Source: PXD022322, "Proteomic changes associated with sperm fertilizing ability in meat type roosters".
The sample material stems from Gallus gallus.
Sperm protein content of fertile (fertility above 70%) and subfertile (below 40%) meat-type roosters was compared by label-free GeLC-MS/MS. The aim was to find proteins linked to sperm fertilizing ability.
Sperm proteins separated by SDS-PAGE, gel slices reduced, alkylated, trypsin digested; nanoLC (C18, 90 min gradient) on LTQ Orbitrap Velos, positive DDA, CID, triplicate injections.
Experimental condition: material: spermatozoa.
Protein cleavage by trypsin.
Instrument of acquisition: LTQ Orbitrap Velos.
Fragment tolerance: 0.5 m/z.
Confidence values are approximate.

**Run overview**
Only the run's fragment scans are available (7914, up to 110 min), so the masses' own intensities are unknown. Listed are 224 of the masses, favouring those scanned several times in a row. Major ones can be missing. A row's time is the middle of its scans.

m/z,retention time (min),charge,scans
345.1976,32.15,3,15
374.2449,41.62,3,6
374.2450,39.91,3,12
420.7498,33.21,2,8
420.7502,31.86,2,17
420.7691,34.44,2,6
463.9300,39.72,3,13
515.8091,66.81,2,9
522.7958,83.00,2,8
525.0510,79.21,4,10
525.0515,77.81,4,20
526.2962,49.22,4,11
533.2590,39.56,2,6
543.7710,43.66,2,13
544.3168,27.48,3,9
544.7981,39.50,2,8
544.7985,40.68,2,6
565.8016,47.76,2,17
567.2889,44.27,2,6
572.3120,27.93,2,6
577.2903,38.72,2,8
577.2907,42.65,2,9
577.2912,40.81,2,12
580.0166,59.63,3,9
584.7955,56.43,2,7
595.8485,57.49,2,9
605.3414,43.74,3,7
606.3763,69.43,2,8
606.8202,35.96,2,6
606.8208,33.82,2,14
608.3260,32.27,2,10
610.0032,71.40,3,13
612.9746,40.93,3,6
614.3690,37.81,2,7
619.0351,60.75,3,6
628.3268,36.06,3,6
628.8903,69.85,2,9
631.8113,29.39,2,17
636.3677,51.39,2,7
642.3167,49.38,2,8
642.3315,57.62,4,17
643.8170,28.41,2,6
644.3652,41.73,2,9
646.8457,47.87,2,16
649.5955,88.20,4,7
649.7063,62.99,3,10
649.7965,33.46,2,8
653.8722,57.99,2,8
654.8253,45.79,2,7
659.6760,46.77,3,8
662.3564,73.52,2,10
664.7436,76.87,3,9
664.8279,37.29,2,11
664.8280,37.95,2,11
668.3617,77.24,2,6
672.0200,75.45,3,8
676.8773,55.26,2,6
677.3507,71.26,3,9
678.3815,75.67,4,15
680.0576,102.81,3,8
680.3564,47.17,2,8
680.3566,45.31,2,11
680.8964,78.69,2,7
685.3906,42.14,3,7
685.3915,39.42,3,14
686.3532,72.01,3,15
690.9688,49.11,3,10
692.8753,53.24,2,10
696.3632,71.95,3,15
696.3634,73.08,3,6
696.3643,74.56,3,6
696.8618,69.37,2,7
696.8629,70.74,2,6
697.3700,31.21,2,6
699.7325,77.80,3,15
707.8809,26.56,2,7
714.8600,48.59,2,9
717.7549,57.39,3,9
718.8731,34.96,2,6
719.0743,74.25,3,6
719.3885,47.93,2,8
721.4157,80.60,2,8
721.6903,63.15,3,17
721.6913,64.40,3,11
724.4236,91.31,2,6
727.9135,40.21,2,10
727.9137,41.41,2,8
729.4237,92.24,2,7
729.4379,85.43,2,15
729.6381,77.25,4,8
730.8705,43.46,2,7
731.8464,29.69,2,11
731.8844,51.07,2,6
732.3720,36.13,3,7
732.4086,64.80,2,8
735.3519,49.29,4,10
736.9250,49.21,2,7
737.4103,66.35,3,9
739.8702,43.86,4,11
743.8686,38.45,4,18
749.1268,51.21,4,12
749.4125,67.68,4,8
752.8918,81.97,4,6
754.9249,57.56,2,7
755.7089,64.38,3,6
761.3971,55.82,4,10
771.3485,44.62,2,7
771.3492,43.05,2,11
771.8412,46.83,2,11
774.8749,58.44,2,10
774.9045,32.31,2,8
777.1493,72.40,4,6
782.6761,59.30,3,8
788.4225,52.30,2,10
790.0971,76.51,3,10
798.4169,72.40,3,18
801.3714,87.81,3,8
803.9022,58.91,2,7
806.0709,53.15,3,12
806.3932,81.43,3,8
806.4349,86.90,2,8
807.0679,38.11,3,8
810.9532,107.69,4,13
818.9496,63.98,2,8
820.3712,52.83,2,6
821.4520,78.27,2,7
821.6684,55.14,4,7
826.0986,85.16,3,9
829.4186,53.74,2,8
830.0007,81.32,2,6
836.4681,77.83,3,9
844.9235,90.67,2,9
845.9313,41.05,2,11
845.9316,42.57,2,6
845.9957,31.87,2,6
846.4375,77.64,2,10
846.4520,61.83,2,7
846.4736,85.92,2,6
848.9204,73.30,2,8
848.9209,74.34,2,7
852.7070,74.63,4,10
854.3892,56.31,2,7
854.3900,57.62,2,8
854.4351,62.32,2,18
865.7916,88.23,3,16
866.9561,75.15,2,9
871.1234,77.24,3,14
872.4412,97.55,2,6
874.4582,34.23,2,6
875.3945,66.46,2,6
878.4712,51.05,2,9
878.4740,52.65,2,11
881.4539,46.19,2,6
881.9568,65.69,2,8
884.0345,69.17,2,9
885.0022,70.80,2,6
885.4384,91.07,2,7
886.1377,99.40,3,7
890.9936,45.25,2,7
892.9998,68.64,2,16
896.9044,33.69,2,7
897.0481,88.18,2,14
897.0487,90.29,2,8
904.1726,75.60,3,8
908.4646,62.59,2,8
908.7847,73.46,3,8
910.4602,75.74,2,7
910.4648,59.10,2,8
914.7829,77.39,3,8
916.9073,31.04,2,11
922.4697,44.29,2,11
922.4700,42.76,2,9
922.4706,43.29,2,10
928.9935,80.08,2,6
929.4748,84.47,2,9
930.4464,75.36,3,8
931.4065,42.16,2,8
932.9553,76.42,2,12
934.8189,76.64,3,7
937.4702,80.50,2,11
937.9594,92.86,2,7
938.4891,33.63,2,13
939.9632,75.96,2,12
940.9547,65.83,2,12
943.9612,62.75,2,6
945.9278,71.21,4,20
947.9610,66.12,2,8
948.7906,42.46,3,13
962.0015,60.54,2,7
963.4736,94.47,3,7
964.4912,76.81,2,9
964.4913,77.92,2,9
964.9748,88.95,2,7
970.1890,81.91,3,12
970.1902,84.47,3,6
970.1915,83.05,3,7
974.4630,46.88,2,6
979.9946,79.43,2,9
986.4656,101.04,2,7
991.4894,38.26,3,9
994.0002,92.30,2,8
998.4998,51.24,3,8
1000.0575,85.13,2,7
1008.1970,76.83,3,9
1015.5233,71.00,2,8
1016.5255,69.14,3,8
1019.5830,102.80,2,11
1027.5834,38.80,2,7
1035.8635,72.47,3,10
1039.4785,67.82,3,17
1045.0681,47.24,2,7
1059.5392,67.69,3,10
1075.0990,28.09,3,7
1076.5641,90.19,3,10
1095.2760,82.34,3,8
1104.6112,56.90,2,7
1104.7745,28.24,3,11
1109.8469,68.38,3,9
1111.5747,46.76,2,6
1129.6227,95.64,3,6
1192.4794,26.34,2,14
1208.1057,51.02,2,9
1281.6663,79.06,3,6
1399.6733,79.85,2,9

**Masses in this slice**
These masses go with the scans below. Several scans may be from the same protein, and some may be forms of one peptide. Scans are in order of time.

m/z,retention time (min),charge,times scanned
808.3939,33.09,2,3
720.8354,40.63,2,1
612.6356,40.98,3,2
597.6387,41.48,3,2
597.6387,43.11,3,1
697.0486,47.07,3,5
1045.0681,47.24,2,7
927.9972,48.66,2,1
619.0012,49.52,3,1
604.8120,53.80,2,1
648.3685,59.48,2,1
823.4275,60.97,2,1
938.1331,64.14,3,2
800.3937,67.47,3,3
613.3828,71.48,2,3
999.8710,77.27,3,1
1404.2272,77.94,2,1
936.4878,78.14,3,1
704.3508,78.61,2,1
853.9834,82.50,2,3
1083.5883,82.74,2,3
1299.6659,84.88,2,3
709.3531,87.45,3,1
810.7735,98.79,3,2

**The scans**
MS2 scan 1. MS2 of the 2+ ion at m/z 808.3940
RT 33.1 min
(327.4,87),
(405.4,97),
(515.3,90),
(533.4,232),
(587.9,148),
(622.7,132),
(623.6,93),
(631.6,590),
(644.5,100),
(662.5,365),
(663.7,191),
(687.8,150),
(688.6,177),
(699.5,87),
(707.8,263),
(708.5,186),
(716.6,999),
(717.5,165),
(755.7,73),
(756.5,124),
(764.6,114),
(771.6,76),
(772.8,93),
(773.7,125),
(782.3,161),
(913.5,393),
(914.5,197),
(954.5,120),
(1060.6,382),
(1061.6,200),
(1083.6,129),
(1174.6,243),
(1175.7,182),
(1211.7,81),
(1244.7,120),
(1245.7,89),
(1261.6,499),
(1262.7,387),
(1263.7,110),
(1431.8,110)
Sequence: AIGISNFNHEQTER
Assignment confidence: secure, 99%
From: aldose reductase (LOC418170, E1BVD1)
Interpreted peaks:
- 716.6: y12++
- 631.6: y10++
- 1261.6: y10
- 913.5: y7
- 1262.7: y10 13C
- 1060.6: y8
- 662.5: y5
- 1174.6: y9
- 533.4: y4
- 1061.6: y8 13C
- 914.5: y7 13C
- 1175.7: y9 13C
- 687.8: y11++
- 587.9: y9++
- 1083.6: b10
- 1244.7: y10-NH3
- 954.5: b9
- 1431.8: y12
- 405.4: y3
- 515.3: y4-H2O
- 1245.7: y10-NH3 13C
- 327.4: a4
- 1211.7: b11

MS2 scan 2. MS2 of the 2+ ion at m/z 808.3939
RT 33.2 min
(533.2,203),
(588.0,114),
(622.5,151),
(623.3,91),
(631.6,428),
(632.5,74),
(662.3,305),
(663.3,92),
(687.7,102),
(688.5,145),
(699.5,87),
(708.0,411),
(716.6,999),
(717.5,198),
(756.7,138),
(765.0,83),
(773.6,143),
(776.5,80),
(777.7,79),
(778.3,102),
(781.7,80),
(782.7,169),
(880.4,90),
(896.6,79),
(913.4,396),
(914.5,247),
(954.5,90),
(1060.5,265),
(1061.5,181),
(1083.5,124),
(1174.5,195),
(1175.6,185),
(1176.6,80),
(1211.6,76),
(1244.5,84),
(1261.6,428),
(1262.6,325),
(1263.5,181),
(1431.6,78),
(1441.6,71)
The same precursor as scan 1 and at about the same time. Shared peaks include that scan's y7, y8, y9, y9++, y10, y10++, y12 and y12++.
Sequence: AIGISNFNHEQTER
Assignment confidence: secure, 99%
From: aldose reductase (LOC418170, E1BVD1)
Interpreted peaks:
- 716.6: y12++
- 631.6: y10++
- 1261.6: y10
- 913.4: y7
- 1262.6: y10 13C
- 662.3: y5
- 1060.5: y8
- 914.5: y7 13C
- 533.2: y4
- 1174.5: y9
- 1061.5: y8 13C
- 622.5: y10-H2O++
- 1083.5: b10
- 588.0: y9++
- 663.3: y5 13C
- 954.5: b9
- 1244.5: y10-NH3
- 896.6: y7-NH3
- 1431.6: y12
- 1211.6: b11
- 1441.6: b13

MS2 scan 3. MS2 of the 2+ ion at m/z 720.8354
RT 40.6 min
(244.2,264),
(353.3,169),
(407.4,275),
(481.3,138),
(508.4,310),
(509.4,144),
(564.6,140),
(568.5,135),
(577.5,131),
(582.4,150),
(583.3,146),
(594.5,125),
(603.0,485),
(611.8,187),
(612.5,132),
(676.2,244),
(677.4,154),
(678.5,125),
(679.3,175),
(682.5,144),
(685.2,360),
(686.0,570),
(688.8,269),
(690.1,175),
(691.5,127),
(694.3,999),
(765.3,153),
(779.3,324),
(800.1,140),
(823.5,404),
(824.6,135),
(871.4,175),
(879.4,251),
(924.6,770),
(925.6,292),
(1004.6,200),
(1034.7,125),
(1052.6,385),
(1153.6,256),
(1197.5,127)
Sequence: EASTQTEWTYPK
Assignment confidence: secure, 99%
From: Dynein axonemal intermediate chain 3 (WDR63, A0A8V0ZEJ0)
Interpreted peaks:
- 694.3: y5
- 924.6: y7
- 823.5: y6
- 1052.6: y8
- 508.4: y4
- 925.6: y7 13C
- 407.4: y3
- 244.2: y2
- 1153.6: y9
- 824.6: y6 13C
- 568.5: y9-H2O++
- 577.5: y9++
- 1197.5: b10
- 1034.7: b9 or y8-H2O

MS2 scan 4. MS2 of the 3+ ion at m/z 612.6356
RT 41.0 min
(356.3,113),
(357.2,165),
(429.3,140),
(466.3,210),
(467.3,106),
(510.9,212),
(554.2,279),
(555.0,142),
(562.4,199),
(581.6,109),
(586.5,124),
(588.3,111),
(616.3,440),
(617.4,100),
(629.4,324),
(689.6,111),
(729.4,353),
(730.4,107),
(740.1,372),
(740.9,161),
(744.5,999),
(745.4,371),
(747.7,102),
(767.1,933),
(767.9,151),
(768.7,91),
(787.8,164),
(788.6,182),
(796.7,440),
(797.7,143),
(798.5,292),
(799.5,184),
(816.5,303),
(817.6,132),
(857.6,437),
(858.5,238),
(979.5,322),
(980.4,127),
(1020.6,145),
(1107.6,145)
Sequence: RADGSEISYIDYYKR
Assignment confidence: secure, 99%
From: Piwi-like protein 1 (PIWIL1, A6N7Y9)
Interpreted peaks:
- 744.5: y5
- 616.3: b6
- 857.6: y6
- 745.4: y5 13C
- 729.4: b7
- 629.4: y4
- 979.5: b9
- 816.5: b8
- 798.5: b8-H2O
- 554.2: y8++
- 858.5: y6 13C
- 510.9: y7++
- 466.3: y3
- 799.5: b8-H2O 13C
- 1107.6: y8
- 1020.6: y7
- 429.3: y6++
- 817.6: b8 13C
- 980.4: b9 13C
- 356.3: b7-H2O++
- 588.3: a6
- 730.4: b7 13C
- 747.7: y12++
- 617.4: b6 13C

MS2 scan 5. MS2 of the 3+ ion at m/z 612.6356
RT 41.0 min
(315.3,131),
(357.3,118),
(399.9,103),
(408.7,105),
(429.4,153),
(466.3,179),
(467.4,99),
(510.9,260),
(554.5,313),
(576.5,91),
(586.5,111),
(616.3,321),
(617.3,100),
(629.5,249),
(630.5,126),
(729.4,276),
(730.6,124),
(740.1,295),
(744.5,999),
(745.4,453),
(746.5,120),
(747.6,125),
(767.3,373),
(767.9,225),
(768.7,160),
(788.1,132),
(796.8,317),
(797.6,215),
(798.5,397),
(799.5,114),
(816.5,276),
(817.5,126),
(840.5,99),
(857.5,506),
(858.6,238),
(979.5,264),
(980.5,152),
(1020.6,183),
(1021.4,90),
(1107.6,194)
The same precursor as scan 4 and at about the same time. The peaks in common include that scan's y5, y6, y6++, y7, y7++, y8, y8++ and y12++.
Sequence: RADGSEISYIDYYKR
Assignment confidence: secure, 99%
From: Piwi-like protein 1 (PIWIL1, A6N7Y9)
Interpreted peaks:
- 744.5: y5
- 857.5: y6
- 745.4: y5 13C
- 798.5: b8-H2O
- 767.3: b13++
- 616.3: b6
- 554.5: y8++
- 729.4: b7
- 816.5: b8
- 979.5: b9
- 510.9: y7++
- 629.5: y4
- 858.6: y6 13C
- 1107.6: y8
- 1020.6: y7
- 466.3: y3
- 429.4: y6++
- 980.5: b9 13C
- 315.3: y4++ or a3
- 817.5: b8 13C
- 630.5: y4 13C
- 747.6: y12++
- 730.6: b7 13C
- 799.5: b8-H2O 13C
- 408.7: b8++
- 399.9: b8-H2O++
- 617.3: b6 13C
- 840.5: y14++ or y6-NH3
- 1021.4: y7 13C

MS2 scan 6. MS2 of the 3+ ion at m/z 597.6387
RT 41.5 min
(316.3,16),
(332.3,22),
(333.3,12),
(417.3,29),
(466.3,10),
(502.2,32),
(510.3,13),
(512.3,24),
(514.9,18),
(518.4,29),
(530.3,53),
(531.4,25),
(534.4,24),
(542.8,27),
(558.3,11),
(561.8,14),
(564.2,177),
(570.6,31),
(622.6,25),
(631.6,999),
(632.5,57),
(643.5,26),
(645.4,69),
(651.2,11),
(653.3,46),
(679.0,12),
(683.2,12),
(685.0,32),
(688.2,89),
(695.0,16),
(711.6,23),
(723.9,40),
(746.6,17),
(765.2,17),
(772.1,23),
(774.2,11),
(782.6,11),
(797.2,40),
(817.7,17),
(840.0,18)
Sequence: TPM[Oxidation]AIPPSYADLGKSAR
Assignment confidence: secure, 99%
From: Non-selective voltage-gated ion channel VDAC2 (VDAC2, A0A8V0ZV58)
Interpreted peaks:
- 631.6: y6 or y12++
- 564.2: y16+++
- 688.2: y13++
- 530.3: b5
- 797.2: y15++
- 417.3: b4
- 518.4: y5
- 531.4: b5 13C
- 534.4: y10++
- 512.3: b5-H2O

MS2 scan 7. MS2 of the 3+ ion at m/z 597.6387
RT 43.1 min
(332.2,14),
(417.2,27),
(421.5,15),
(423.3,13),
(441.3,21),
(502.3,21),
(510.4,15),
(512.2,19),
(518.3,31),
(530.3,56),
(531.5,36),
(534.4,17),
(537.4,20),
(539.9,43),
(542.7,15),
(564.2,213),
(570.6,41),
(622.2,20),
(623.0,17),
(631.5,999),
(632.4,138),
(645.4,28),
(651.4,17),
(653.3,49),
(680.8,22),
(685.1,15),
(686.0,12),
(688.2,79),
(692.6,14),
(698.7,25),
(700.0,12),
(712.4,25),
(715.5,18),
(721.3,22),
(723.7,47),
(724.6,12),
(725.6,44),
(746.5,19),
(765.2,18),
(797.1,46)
The same precursor as scan 6, but 2 min later. Shared peaks include scan 6's b4, b5, y5, y13++, y15++ and y16+++.
Sequence: TPM[Oxidation]AIPPSYADLGKSAR
Assignment confidence: secure, 99%
From: Non-selective voltage-gated ion channel VDAC2 (VDAC2, A0A8V0ZV58)
Interpreted peaks:
- 631.5: y6 or y12++
- 564.2: y16+++
- 688.2: y13++
- 530.3: b5
- 723.7: y14++
- 797.1: y15++
- 518.3: y5
- 417.2: b4
- 502.3: a5

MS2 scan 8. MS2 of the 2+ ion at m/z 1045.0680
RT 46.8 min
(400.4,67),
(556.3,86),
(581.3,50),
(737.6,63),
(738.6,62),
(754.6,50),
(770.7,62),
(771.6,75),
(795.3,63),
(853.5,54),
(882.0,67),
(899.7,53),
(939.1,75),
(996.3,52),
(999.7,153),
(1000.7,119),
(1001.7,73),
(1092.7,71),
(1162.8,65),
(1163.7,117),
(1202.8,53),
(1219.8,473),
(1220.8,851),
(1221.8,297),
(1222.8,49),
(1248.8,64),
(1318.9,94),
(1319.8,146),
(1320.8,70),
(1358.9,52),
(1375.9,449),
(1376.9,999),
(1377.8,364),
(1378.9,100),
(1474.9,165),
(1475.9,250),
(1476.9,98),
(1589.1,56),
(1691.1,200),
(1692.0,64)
Sequence: VNNSSLVGVGYTQTLRPGVK
Assignment confidence: probable, 90%
From: Non-selective voltage-gated ion channel VDAC2 (VDAC2, A0A8V0ZV58)
Interpreted peaks:
- 1219.8: y11
- 1375.9: y13
- 1474.9: y14
- 999.7: y9
- 1319.8: b13
- 1000.7: y9 13C
- 1163.7: a12
- 1318.9: y12
- 556.3: y5
- 771.6: b8
- 1320.8: b13 13C
- 400.4: y4
- 1162.8: y10
- 770.7: y7
- 853.5: b9-NH3
- 1202.8: y11-NH3
- 1358.9: y13-NH3
- 754.6: b8-NH3

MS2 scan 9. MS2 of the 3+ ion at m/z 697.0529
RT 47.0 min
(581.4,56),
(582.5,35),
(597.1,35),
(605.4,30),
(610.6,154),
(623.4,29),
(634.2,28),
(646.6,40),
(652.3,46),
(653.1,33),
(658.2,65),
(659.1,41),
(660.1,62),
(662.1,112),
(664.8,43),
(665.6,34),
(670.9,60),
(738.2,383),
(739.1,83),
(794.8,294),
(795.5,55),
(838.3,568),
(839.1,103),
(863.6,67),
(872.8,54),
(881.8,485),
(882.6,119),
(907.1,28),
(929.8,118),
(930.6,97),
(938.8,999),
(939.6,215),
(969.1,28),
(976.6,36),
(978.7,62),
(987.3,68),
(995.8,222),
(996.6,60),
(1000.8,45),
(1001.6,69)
Sequence: VNNSSLVGVGYTQTLRPGVK
Assignment confidence: probable, 90%
From: Non-selective voltage-gated ion channel VDAC2 (VDAC2, A0A8V0ZV58)
Interpreted peaks:
- 938.8: y18++
- 838.3: y16++
- 881.8: y17++
- 738.2: y14++
- 794.8: y15++
- 995.8: y19++
- 610.6: y11++

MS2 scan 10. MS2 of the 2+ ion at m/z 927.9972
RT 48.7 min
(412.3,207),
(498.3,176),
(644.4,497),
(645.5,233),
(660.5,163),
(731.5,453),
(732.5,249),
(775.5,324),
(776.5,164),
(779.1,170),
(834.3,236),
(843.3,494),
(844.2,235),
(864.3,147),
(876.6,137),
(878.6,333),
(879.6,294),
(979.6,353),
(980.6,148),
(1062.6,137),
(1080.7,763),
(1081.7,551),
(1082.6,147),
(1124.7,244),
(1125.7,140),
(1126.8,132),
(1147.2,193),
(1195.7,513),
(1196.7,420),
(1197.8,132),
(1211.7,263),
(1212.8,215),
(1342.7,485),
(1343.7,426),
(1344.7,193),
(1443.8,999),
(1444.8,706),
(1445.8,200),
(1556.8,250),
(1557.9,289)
Sequence: GLKLTFDTTFSPNTGKK
Assignment confidence: secure, 99%
From: Non-selective voltage-gated ion channel VDAC2 (VDAC2, A0A8V0ZV58)
Interpreted peaks:
- 1443.8: y13
- 1080.7: y10
- 1444.8: y13 13C
- 1081.7: y10 13C
- 1195.7: y11
- 644.4: y6
- 843.3: y15++
- 1342.7: y12
- 731.5: y7
- 1343.7: y12 13C
- 1196.7: y11 13C
- 979.6: y9
- 878.6: y8
- 775.5: b7
- 1557.9: y14 13C
- 1211.7: b11
- 1556.8: y14
- 732.5: y7 13C
- 1124.7: b10
- 645.5: y6 13C
- 1212.8: b11 13C
- 412.3: b4
- 779.1: y14++
- 776.5: b7 13C
- 660.5: b6
- 980.6: y9 13C
- 1125.7: b10 13C
- 1062.6: y10-H2O
- 876.6: b8

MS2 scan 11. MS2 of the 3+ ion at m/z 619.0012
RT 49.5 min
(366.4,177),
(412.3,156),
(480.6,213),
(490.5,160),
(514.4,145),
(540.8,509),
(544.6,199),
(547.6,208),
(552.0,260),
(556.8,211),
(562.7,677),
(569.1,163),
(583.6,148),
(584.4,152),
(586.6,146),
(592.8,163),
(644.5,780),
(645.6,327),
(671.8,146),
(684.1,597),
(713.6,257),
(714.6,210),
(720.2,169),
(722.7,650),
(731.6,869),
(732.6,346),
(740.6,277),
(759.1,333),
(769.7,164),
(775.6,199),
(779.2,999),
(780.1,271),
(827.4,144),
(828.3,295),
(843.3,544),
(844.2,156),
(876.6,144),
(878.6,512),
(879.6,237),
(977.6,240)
The same neutral mass as scan 10, in a different charge state. The peaks in common include scan 10's b4, b7, b8, y6, y7, y8, y14++ and y15++.
Sequence: GLKLTFDTTFSPNTGKK
Assignment confidence: secure, 99%
From: Non-selective voltage-gated ion channel VDAC2 (VDAC2, A0A8V0ZV58)
Interpreted peaks:
- 779.2: y14++
- 731.6: y7
- 644.5: y6
- 562.7: y15+++ or b10++
- 722.7: y13++
- 843.3: y15++
- 878.6: y8
- 540.8: y10++
- 732.6: y7 13C
- 645.6: y6 13C
- 713.6: y13-H2O++ or y7-H2O
- 977.6: b9
- 879.6: y8 13C
- 480.6: b9-H2O++
- 547.6: y5
- 775.6: b7
- 366.4: y7++
- 490.5: y9++
- 412.3: b4
- 671.8: y12++
- 876.6: b8

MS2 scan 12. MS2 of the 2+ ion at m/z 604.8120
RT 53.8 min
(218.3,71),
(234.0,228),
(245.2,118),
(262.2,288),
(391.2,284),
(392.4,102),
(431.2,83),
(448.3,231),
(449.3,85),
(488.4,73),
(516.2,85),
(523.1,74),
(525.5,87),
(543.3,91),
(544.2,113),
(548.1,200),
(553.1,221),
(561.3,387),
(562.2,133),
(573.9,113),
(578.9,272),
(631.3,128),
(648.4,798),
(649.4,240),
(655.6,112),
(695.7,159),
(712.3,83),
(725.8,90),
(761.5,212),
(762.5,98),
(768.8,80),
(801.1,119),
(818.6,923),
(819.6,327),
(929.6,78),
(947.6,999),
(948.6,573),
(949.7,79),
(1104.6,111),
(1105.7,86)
Sequence: NFEGLSLTEAK
Assignment confidence: secure, 99%
From: Radial spoke head protein 9 homolog (RSPH9, A0A8V0ZAM7)
Interpreted peaks:
- 947.6: y9
- 818.6: y8
- 648.4: y6
- 948.6: y9 13C
- 561.3: y5 or b5
- 819.6: y8 13C
- 262.2: b2
- 391.2: b3
- 649.4: y6 13C
- 448.3: b4 or y4
- 761.5: y7
- 548.1: y10++
- 245.2: b2-NH3
- 544.2: b5-NH3
- 392.4: b3 13C
- 762.5: y7 13C
- 543.3: b5-H2O
- 431.2: b4-NH3
- 929.6: y9-H2O
- 218.3: y2

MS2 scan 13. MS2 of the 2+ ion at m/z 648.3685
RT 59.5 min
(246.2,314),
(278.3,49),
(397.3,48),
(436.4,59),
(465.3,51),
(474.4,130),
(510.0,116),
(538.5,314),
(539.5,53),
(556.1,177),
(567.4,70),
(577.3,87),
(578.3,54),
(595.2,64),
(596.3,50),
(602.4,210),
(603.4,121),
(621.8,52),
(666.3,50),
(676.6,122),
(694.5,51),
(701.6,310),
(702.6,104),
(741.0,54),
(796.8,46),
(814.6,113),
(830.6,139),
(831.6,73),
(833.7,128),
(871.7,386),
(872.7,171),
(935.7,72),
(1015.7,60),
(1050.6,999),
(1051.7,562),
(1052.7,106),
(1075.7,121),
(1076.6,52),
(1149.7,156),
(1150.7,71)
Sequence: GYGFGLVKLDVK
Assignment confidence: secure, 99%
From: Non-selective voltage-gated ion channel VDAC2 (VDAC2, A0A8V0ZV58)
Interpreted peaks:
- 1050.6: b10
- 1051.7: b10 13C
- 871.7: y8
- 246.2: y2
- 538.5: y10++
- 701.6: y6
- 602.4: y5
- 872.7: y8 13C
- 1149.7: b11
- 474.4: y4
- 676.6: b7-H2O
- 1075.7: y10
- 510.0: y9++
- 814.6: y7
- 702.6: y6 13C
- 577.3: b6-H2O
- 935.7: b9
- 1150.7: b11 13C
- 567.4: a6
- 436.4: y8++
- 1076.6: y10 13C
- 694.5: b7
- 666.3: a7
- 278.3: b3
- 397.3: a4

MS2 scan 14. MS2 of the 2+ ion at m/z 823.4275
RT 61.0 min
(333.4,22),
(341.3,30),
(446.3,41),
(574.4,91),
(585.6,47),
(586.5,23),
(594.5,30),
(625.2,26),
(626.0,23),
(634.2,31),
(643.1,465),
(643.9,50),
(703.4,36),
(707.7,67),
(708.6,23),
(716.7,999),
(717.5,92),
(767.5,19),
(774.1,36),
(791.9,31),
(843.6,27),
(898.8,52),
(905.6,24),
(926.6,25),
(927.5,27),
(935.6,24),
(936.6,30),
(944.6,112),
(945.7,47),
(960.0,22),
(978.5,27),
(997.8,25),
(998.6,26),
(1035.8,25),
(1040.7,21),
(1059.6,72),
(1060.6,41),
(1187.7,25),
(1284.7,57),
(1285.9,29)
Sequence: VDFPQDQLEKLTGR
Assignment confidence: secure, 99%
From: Malate dehydrogenase (MDH2, E1BVT3)
Interpreted peaks:
- 716.7: y12++
- 643.1: y11++
- 944.6: y8
- 574.4: y5
- 1059.6: y9
- 1284.7: y11
- 945.7: y8 13C
- 1060.6: y9 13C
- 446.3: y4
- 774.1: y13++
- 703.4: y6
- 594.5: y10++
- 1285.9: y11 13C
- 927.5: y8-NH3
- 1187.7: y10
- 333.4: y3

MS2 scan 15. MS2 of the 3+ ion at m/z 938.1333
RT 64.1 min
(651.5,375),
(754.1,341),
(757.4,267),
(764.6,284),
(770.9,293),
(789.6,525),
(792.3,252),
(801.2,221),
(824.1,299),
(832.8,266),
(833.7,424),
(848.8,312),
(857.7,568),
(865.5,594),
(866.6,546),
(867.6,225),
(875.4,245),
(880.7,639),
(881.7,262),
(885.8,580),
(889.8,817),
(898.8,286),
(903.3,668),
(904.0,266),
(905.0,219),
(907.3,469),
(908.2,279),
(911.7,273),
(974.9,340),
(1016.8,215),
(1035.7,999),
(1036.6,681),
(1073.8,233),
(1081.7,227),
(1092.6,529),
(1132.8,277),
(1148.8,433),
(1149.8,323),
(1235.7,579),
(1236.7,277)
Sequence: KPGM[Oxidation]TRDDLFNTNASIVATLTTAC[Carbamidomethyl]AK
Assignment confidence: probable, 90%
From: Malate dehydrogenase (MDH2, E1BVT3)
Interpreted peaks:
- 1035.7: y10
- 889.8: b16++ or b25+++
- 1036.6: y10 13C
- 865.5: y8
- 1235.7: y12
- 789.6: b14++
- 1148.8: y11
- 651.5: y6
- 754.1: b13++
- 974.9: b18++
- 1149.8: y11 13C
- 824.1: b15-H2O++
- 764.6: y7
- 1236.7: y12 13C
- 832.8: b15++
- 1081.7: b20++

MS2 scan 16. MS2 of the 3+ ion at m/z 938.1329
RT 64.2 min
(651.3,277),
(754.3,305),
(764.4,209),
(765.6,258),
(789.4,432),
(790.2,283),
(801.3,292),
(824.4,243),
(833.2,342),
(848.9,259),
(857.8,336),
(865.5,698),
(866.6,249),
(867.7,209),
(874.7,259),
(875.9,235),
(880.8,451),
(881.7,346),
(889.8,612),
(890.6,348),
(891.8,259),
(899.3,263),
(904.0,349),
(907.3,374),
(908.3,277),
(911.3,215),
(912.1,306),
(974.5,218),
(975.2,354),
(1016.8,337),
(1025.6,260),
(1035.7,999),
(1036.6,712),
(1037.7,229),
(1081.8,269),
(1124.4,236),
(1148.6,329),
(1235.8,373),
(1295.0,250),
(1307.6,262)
The same precursor as scan 15 and at about the same time. The peaks in common include scan 15's b18++, b20++, y6, y7, y8, y10, y11 and y12.
Sequence: KPGM[Oxidation]TRDDLFNTNASIVATLTTAC[Carbamidomethyl]AK
Assignment confidence: probable, 90%
From: Malate dehydrogenase (MDH2, E1BVT3)
Interpreted peaks:
- 1035.7: y10
- 1036.6: y10 13C
- 865.5: y8
- 889.8: b16++ or b25+++
- 789.4: b14++
- 1235.8: y12
- 833.2: b15++
- 1148.6: y11
- 754.3: b13++
- 651.3: y6
- 1081.8: b20++
- 866.6: y8 13C
- 974.5: b18++
- 764.4: y7

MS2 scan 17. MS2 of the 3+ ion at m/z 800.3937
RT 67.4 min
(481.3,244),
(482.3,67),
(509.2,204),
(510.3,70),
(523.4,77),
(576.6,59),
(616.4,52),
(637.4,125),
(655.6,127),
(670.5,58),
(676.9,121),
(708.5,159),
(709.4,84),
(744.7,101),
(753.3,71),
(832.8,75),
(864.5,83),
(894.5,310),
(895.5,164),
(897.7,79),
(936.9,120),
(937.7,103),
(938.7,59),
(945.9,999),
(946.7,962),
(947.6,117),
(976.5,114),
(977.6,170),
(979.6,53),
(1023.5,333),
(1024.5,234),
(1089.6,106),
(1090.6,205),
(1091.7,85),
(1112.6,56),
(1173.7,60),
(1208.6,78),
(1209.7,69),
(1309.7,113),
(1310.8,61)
Sequence: AESTSSISSTNSLSAATTPTVGSSR
Assignment confidence: uncertain, 55%
From: SH3-containing GRB2-like protein 3-interacting protein 1 (SGIP1, A0A8V0ZQD4), if the peptide is right
Interpreted peaks:
- 676.9: b14++
- 976.5: y10
- 897.7: b19++

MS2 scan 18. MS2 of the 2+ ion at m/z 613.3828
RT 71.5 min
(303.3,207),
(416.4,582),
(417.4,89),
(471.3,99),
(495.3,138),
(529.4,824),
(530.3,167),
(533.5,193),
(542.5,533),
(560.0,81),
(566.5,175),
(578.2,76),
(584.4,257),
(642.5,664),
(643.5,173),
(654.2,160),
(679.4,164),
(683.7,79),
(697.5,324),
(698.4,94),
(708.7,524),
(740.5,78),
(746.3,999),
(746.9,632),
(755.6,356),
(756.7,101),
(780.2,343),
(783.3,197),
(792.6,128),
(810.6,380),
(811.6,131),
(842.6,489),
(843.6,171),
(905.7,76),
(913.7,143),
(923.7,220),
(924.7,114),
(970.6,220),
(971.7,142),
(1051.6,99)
Sequence: AALGASLLLLQR
Assignment confidence: secure, 99%
From: Radial spoke head protein 9 homolog (RSPH9, A0A8V0ZAM7)
Interpreted peaks:
- 529.4: y4
- 642.5: y5
- 416.4: y3
- 542.5: y10++
- 842.6: y7
- 810.6: b9
- 755.6: y6
- 697.5: b8
- 584.4: b7
- 923.7: b10
- 970.6: y9
- 303.3: y2
- 533.5: y10-H2O++
- 566.5: b7-H2O
- 643.5: y5 13C
- 843.6: y7 13C
- 530.3: y4 13C
- 679.4: b8-H2O
- 913.7: y8
- 971.7: y9 13C
- 811.6: b9 13C
- 792.6: b9-H2O
- 924.7: b10 13C
- 756.7: y6 13C
- 471.3: b6
- 1051.6: b11
- 698.4: b8 13C
- 417.4: y3 13C
- 905.7: b10-H2O
- 578.2: y11++

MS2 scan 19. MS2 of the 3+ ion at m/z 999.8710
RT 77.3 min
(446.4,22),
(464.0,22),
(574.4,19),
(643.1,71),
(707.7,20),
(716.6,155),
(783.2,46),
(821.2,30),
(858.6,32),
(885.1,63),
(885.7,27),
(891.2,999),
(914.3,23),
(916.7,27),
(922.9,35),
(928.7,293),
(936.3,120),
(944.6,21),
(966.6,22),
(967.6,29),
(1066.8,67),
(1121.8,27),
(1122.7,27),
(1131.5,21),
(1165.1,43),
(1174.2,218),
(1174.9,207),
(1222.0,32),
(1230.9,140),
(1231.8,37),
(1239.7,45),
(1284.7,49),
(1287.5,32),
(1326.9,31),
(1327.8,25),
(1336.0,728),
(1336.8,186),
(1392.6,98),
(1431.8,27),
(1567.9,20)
Compared with scan 14, the neutral mass is about 1351.75 Da heavier. Shared peaks include scan 14's y4, y5, y8, y11, y11++ and y12++.
Sequence: TIIPLISQC[Carbamidomethyl]TPKVDFPQDQLEKLTGR
Assignment confidence: probable, 90%
From: Malate dehydrogenase (MDH2, E1BVT3)
Interpreted peaks:
- 891.2: y23+++
- 1336.0: y23++
- 928.7: y24+++
- 1174.2: y20++
- 716.6: y12++
- 1230.9: y21++
- 936.3: y16++
- 1392.6: y24++
- 643.1: y11++
- 1066.8: y18++
- 1284.7: y11
- 1165.1: y20-H2O++
- 858.6: y22+++
- 1431.8: y12
- 446.4: y4
- 944.6: y8
- 574.4: y5

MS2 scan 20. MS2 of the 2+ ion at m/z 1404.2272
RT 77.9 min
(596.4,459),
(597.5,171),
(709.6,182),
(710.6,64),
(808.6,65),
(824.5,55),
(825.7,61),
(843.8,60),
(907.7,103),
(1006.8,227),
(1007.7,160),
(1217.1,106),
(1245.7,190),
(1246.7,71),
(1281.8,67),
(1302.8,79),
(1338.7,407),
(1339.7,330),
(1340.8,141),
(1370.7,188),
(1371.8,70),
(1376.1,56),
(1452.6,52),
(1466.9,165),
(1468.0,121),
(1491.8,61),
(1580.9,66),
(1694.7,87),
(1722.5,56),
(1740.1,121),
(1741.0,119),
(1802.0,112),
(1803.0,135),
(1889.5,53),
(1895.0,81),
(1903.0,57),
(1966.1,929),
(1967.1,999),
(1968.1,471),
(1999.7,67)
Sequence: GFLGPEQLPEC[Carbamidomethyl]LKGC[Carbamidomethyl]DVVVIPAGVPR
Assignment confidence: secure, 99%
From: Malate dehydrogenase (MDH2, E1BVT3)
Interpreted peaks:
- 1967.1: y18 13C
- 1966.1: y18
- 596.4: y6
- 1338.7: y13
- 1339.7: y13 13C
- 1006.8: y10
- 1245.7: y23++
- 709.6: y7
- 597.5: y6 13C
- 1466.9: y14
- 1007.7: y10 13C
- 1803.0: b16 13C
- 1740.1: y16
- 1468.0: y14 13C
- 1741.0: y16 13C
- 1802.0: b16
- 1217.1: y22++
- 907.7: y9
- 1281.8: y12
- 808.6: y8
- 710.6: y7 13C
- 825.7: b8-NH3
- 1376.1: y25++
- 824.5: b8-H2O

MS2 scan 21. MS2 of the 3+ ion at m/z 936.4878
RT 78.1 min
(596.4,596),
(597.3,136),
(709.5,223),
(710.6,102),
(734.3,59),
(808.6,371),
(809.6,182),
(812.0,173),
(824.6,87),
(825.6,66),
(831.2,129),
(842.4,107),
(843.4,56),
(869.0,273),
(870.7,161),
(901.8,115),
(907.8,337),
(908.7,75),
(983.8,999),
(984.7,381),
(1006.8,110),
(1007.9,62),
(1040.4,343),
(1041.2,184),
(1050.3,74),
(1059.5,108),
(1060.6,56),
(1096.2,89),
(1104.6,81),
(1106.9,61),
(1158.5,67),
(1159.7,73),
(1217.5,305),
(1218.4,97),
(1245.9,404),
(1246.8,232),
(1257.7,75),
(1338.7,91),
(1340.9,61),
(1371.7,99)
The same neutral mass as scan 20, in a different charge state and at about the same time. Recurring here: scan 20's y6, y7, y8, y9, y10, y13, y22++ and y23++.
Sequence: GFLGPEQLPEC[Carbamidomethyl]LKGC[Carbamidomethyl]DVVVIPAGVPR
Assignment confidence: probable, 90%
From: Malate dehydrogenase (MDH2, E1BVT3)
Interpreted peaks:
- 983.8: y18++
- 596.4: y6
- 1245.9: y23++
- 808.6: y8
- 1040.4: y19++
- 907.8: y9
- 1217.5: y22++
- 709.5: y7
- 809.6: y8 13C
- 812.0: y22+++
- 870.7: y16++
- 597.3: y6 13C
- 831.2: y23+++
- 901.8: b16++
- 1006.8: y10
- 842.4: b8
- 710.6: y7 13C
- 1338.7: y13
- 908.7: y9 13C
- 1050.3: b19++
- 1159.7: y21-H2O++
- 1007.9: y10 13C
- 1106.9: b20++
- 734.3: y14++
- 843.4: b8 13C

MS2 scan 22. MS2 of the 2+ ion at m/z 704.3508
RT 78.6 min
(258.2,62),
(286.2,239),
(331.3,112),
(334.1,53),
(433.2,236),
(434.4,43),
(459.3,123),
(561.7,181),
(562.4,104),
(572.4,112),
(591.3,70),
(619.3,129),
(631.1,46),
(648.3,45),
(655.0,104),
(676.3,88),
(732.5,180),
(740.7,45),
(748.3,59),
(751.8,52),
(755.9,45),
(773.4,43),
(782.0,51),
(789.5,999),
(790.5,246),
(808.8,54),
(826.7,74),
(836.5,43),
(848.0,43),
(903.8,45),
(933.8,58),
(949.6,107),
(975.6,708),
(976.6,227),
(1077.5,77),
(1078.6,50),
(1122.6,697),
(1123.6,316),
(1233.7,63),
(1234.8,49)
Sequence: VWFWGC[Carbamidomethyl]IQGVR
Assignment confidence: secure, 99%
From: Radial spoke head protein 9 homolog (RSPH9, A0A8V0ZAM7)
Interpreted peaks:
- 789.5: y7
- 975.6: y8
- 1122.6: y9
- 1123.6: y9 13C
- 790.5: y7 13C
- 286.2: b2
- 433.2: b3
- 976.6: y8 13C
- 561.7: y9++
- 732.5: y6
- 619.3: b4
- 459.3: y4
- 331.3: y3
- 572.4: y5
- 949.6: b7
- 655.0: y10++
- 676.3: b5
- 1077.5: b8
- 591.3: a4
- 1233.7: b10
- 258.2: a2
- 1078.6: b8 13C
- 1234.8: b10 13C
- 648.3: a5
- 434.4: b3 13C
- 836.5: b6

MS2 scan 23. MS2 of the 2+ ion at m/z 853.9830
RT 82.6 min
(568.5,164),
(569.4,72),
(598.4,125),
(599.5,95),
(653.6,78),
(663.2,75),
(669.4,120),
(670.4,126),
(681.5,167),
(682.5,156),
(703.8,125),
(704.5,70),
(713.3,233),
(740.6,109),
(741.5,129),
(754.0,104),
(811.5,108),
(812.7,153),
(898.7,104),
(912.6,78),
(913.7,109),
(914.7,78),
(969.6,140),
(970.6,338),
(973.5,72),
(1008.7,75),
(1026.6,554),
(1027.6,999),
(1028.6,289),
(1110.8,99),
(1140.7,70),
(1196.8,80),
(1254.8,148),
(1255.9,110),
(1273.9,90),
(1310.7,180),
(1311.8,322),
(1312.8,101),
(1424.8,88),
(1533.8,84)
Sequence: IAVIGGGIGGTAAAYFLR
Assignment confidence: secure, 99%
From: Prenylcysteine oxidase 1 (PCYOX1, A0A8V0Z6I7)
Interpreted peaks:
- 1026.6: y10
- 1310.7: y14
- 681.5: b8
- 568.5: b7
- 1254.8: b15-H2O
- 969.6: y9
- 598.4: y4
- 669.4: y5
- 1255.9: b15-H2O 13C
- 740.6: y6
- 811.5: y7
- 1196.8: y12
- 653.6: a8
- 912.6: y8
- 1008.7: y10-H2O
- 569.4: b7 13C

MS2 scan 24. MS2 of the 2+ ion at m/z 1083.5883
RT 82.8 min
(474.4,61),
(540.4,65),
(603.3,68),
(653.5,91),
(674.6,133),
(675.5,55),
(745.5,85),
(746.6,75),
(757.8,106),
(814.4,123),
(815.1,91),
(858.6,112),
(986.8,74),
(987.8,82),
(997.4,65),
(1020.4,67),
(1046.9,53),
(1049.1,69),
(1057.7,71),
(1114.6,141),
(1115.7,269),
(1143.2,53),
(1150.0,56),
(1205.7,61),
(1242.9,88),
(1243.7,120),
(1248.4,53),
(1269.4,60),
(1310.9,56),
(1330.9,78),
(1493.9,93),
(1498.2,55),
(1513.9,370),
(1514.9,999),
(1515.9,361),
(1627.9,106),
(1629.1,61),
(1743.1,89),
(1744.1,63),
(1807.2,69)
Sequence: VVLLDLPSSQGAQLAAELGER
Assignment confidence: secure, 99%
From: 3-hydroxyacyl-CoA dehydrogenase type-2 (HSD17B10, A0A8V0X2T8)
Interpreted peaks:
- 1513.9: y15
- 1114.6: y11
- 674.6: y6
- 814.4: y16++
- 858.6: y8
- 757.8: y15++
- 653.5: b6
- 1242.9: y12
- 745.5: y7
- 986.8: y9
- 1057.7: y10
- 603.3: y5
- 540.4: b5
- 474.4: y4
- 675.5: y6 13C

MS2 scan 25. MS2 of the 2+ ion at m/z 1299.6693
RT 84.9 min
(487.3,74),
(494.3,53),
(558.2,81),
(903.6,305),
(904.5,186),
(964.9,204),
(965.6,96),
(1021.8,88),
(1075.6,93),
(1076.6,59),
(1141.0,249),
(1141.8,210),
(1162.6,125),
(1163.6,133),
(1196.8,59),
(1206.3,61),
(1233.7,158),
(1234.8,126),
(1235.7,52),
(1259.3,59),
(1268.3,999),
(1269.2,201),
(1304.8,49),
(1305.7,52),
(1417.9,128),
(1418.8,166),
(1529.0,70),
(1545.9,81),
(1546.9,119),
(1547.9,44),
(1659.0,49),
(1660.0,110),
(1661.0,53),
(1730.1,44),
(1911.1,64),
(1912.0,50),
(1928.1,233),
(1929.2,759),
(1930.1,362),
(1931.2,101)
Sequence: [Acetyl]-M[Oxidation]EPAALPTALQLAASGDTGLSLEKR
Assignment confidence: secure, 99%
From: Radial spoke head protein 9 homolog (RSPH9, A0A8V0ZAM7)
Interpreted peaks:
- 903.6: y8
- 1141.0: y23++
- 1928.1: y19
- 964.9: y19++
- 904.5: y8 13C
- 1418.8: b14-H2O
- 1233.7: y12
- 1163.6: b11-H2O
- 1417.9: y14
- 1234.8: y12 13C
- 1162.6: y11
- 1075.6: y10
- 558.2: b5
- 1545.9: y15
- 487.3: b4
- 1529.0: y15-NH3
- 1911.1: y19-NH3
- 1076.6: y10 13C
- 1912.0: y19-NH3 13C
- 1304.8: y13
- 1659.0: y16
- 1730.1: y17

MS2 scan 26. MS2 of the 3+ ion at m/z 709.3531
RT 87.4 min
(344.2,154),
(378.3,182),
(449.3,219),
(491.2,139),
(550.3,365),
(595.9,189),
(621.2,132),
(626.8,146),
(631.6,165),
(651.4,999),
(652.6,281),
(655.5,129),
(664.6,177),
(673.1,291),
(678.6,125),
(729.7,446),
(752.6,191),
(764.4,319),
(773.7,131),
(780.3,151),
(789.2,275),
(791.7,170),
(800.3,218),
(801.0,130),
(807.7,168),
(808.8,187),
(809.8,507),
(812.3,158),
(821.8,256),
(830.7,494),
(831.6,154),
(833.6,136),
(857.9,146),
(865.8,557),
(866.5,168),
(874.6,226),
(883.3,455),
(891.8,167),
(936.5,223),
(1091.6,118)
Compared with scan 16, this peptide measures about 686.34 Da lighter. Shared peaks include scan 16's y6 and y7. Moved by the same mass, divided by the ion's charge: scan 16's b18++ to 631.6 (b12++ here).
Sequence: DDLFNTNASIVATLTTAC[Carbamidomethyl]AK
Assignment confidence: secure, 99%
From: Malate dehydrogenase (MDH2, E1BVT3)
Interpreted peaks:
- 651.4: y6
- 830.7: b16-H2O++
- 729.7: b14-H2O++
- 550.3: y5
- 764.4: y7
- 652.6: y6 13C
- 789.2: b15++
- 936.5: y9
- 449.3: y4
- 752.6: y15-H2O++
- 595.9: b11++
- 378.3: y3
- 631.6: b12++
- 344.2: b3
- 491.2: b4
- 1091.6: b10

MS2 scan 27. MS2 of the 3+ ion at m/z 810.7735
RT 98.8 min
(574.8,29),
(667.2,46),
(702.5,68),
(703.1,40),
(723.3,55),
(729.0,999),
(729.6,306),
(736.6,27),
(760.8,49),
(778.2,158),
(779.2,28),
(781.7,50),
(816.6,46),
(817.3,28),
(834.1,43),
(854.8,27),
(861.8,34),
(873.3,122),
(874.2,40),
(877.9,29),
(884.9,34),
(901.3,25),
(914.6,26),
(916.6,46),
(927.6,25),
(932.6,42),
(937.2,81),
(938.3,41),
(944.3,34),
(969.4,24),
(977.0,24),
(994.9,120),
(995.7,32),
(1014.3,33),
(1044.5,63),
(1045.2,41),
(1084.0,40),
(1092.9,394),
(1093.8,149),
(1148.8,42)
Sequence: VFPVDKLLDAAIGC[Carbamidomethyl]AEKIAANSK
Assignment confidence: probable, 90%
From: Enoyl-CoA hydratase, mitochondrial (ECHS1, A0A8V0ZRA3)
Interpreted peaks:
- 729.0: y21+++
- 1092.9: y21++
- 778.2: y22+++
- 873.3: y17++
- 994.9: y19++
- 937.2: y18++
- 702.5: y14++
- 816.6: y16++
- 574.8: y11++

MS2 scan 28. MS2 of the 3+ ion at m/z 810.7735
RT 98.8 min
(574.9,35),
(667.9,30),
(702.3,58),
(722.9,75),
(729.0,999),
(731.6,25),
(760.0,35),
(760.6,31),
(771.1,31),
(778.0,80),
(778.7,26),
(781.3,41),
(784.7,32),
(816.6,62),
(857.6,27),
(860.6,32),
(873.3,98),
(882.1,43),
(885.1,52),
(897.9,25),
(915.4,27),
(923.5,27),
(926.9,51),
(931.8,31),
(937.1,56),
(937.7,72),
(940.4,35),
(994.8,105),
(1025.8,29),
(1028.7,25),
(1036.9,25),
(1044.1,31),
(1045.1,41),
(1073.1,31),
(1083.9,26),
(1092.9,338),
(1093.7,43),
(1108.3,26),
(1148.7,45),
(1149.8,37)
Same precursor as scan 27 and at about the same time. The peaks in common include that scan's y11++, y14++, y16++, y17++, y18++, y19++, y21++ and y21+++.
Sequence: VFPVDKLLDAAIGC[Carbamidomethyl]AEKIAANSK
Assignment confidence: secure, 99%
From: Enoyl-CoA hydratase, mitochondrial (ECHS1, A0A8V0ZRA3)
Interpreted peaks:
- 729.0: y21+++
- 1092.9: y21++
- 994.8: y19++
- 873.3: y17++
- 816.6: y16++
- 702.3: y14++
- 937.1: y18++
- 1148.7: y11
- 1149.8: y11 13C
- 760.0: y15++
- 574.9: y11++
- 860.6: y8
- 1044.1: y20++

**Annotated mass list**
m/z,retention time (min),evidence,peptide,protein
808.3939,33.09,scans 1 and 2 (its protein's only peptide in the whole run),AIGISNFNHEQTER,aldose reductase (E1BVD1) (rests on one peptide)
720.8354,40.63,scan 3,EASTQTEWTYPK,WDR63
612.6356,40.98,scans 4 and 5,RADGSEISYIDYYKR,PIWIL1
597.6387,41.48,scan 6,TPM[Oxidation]AIPPSYADLGKSAR,VDAC2
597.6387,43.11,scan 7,TPM[Oxidation]AIPPSYADLGKSAR,VDAC2
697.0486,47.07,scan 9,VNNSSLVGVGYTQTLRPGVK,VDAC2
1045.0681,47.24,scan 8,VNNSSLVGVGYTQTLRPGVK,VDAC2
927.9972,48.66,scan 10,GLKLTFDTTFSPNTGKK,VDAC2
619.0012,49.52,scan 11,GLKLTFDTTFSPNTGKK,VDAC2
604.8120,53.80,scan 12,NFEGLSLTEAK,RSPH9
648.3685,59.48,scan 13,GYGFGLVKLDVK,VDAC2
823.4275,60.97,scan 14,VDFPQDQLEKLTGR,MDH2
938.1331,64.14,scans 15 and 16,KPGM[Oxidation]TRDDLFNTNASIVATLTTAC[Carbamidomethyl]AK,MDH2
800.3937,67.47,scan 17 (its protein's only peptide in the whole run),AESTSSISSTNSLSAATTPTVGSSR (uncertain),"SGIP1, if the peptide is right (rests on one peptide)"
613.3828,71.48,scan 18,AALGASLLLLQR,RSPH9
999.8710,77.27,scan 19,TIIPLISQC[Carbamidomethyl]TPKVDFPQDQLEKLTGR,MDH2
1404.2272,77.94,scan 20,GFLGPEQLPEC[Carbamidomethyl]LKGC[Carbamidomethyl]DVVVIPAGVPR,MDH2
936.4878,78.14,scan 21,GFLGPEQLPEC[Carbamidomethyl]LKGC[Carbamidomethyl]DVVVIPAGVPR,MDH2
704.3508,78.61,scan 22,VWFWGC[Carbamidomethyl]IQGVR,RSPH9
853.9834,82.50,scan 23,IAVIGGGIGGTAAAYFLR,PCYOX1
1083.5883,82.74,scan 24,VVLLDLPSSQGAQLAAELGER,HSD17B10
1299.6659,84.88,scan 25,[Acetyl]-M[Oxidation]EPAALPTALQLAASGDTGLSLEKR,RSPH9
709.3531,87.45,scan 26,DDLFNTNASIVATLTTAC[Carbamidomethyl]AK,MDH2
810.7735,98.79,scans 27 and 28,VFPVDKLLDAAIGC[Carbamidomethyl]AEKIAANSK,ECHS1

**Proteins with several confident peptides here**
- Scans 6, 7, 8, 9, 10, 11 and 13: 4 peptides of Non-selective voltage-gated ion channel VDAC2 (VDAC2, A0A8V0ZV58). These scans cover residues 32-48, 54-65, 127-143 and 270-289 of its 316 residues.
- Scans 12, 18, 22 and 25: 4 peptides of Radial spoke head protein 9 homolog (RSPH9, A0A8V0ZAM7). These scans cover residues 1-37, 44-54 and 171-181 of its 355 residues.
- Scans 14, 15, 16, 19, 20, 21 and 26: 5 peptides of Malate dehydrogenase (MDH2, E1BVT3). These scans cover residues 78-129 and 203-228 of its 337 residues.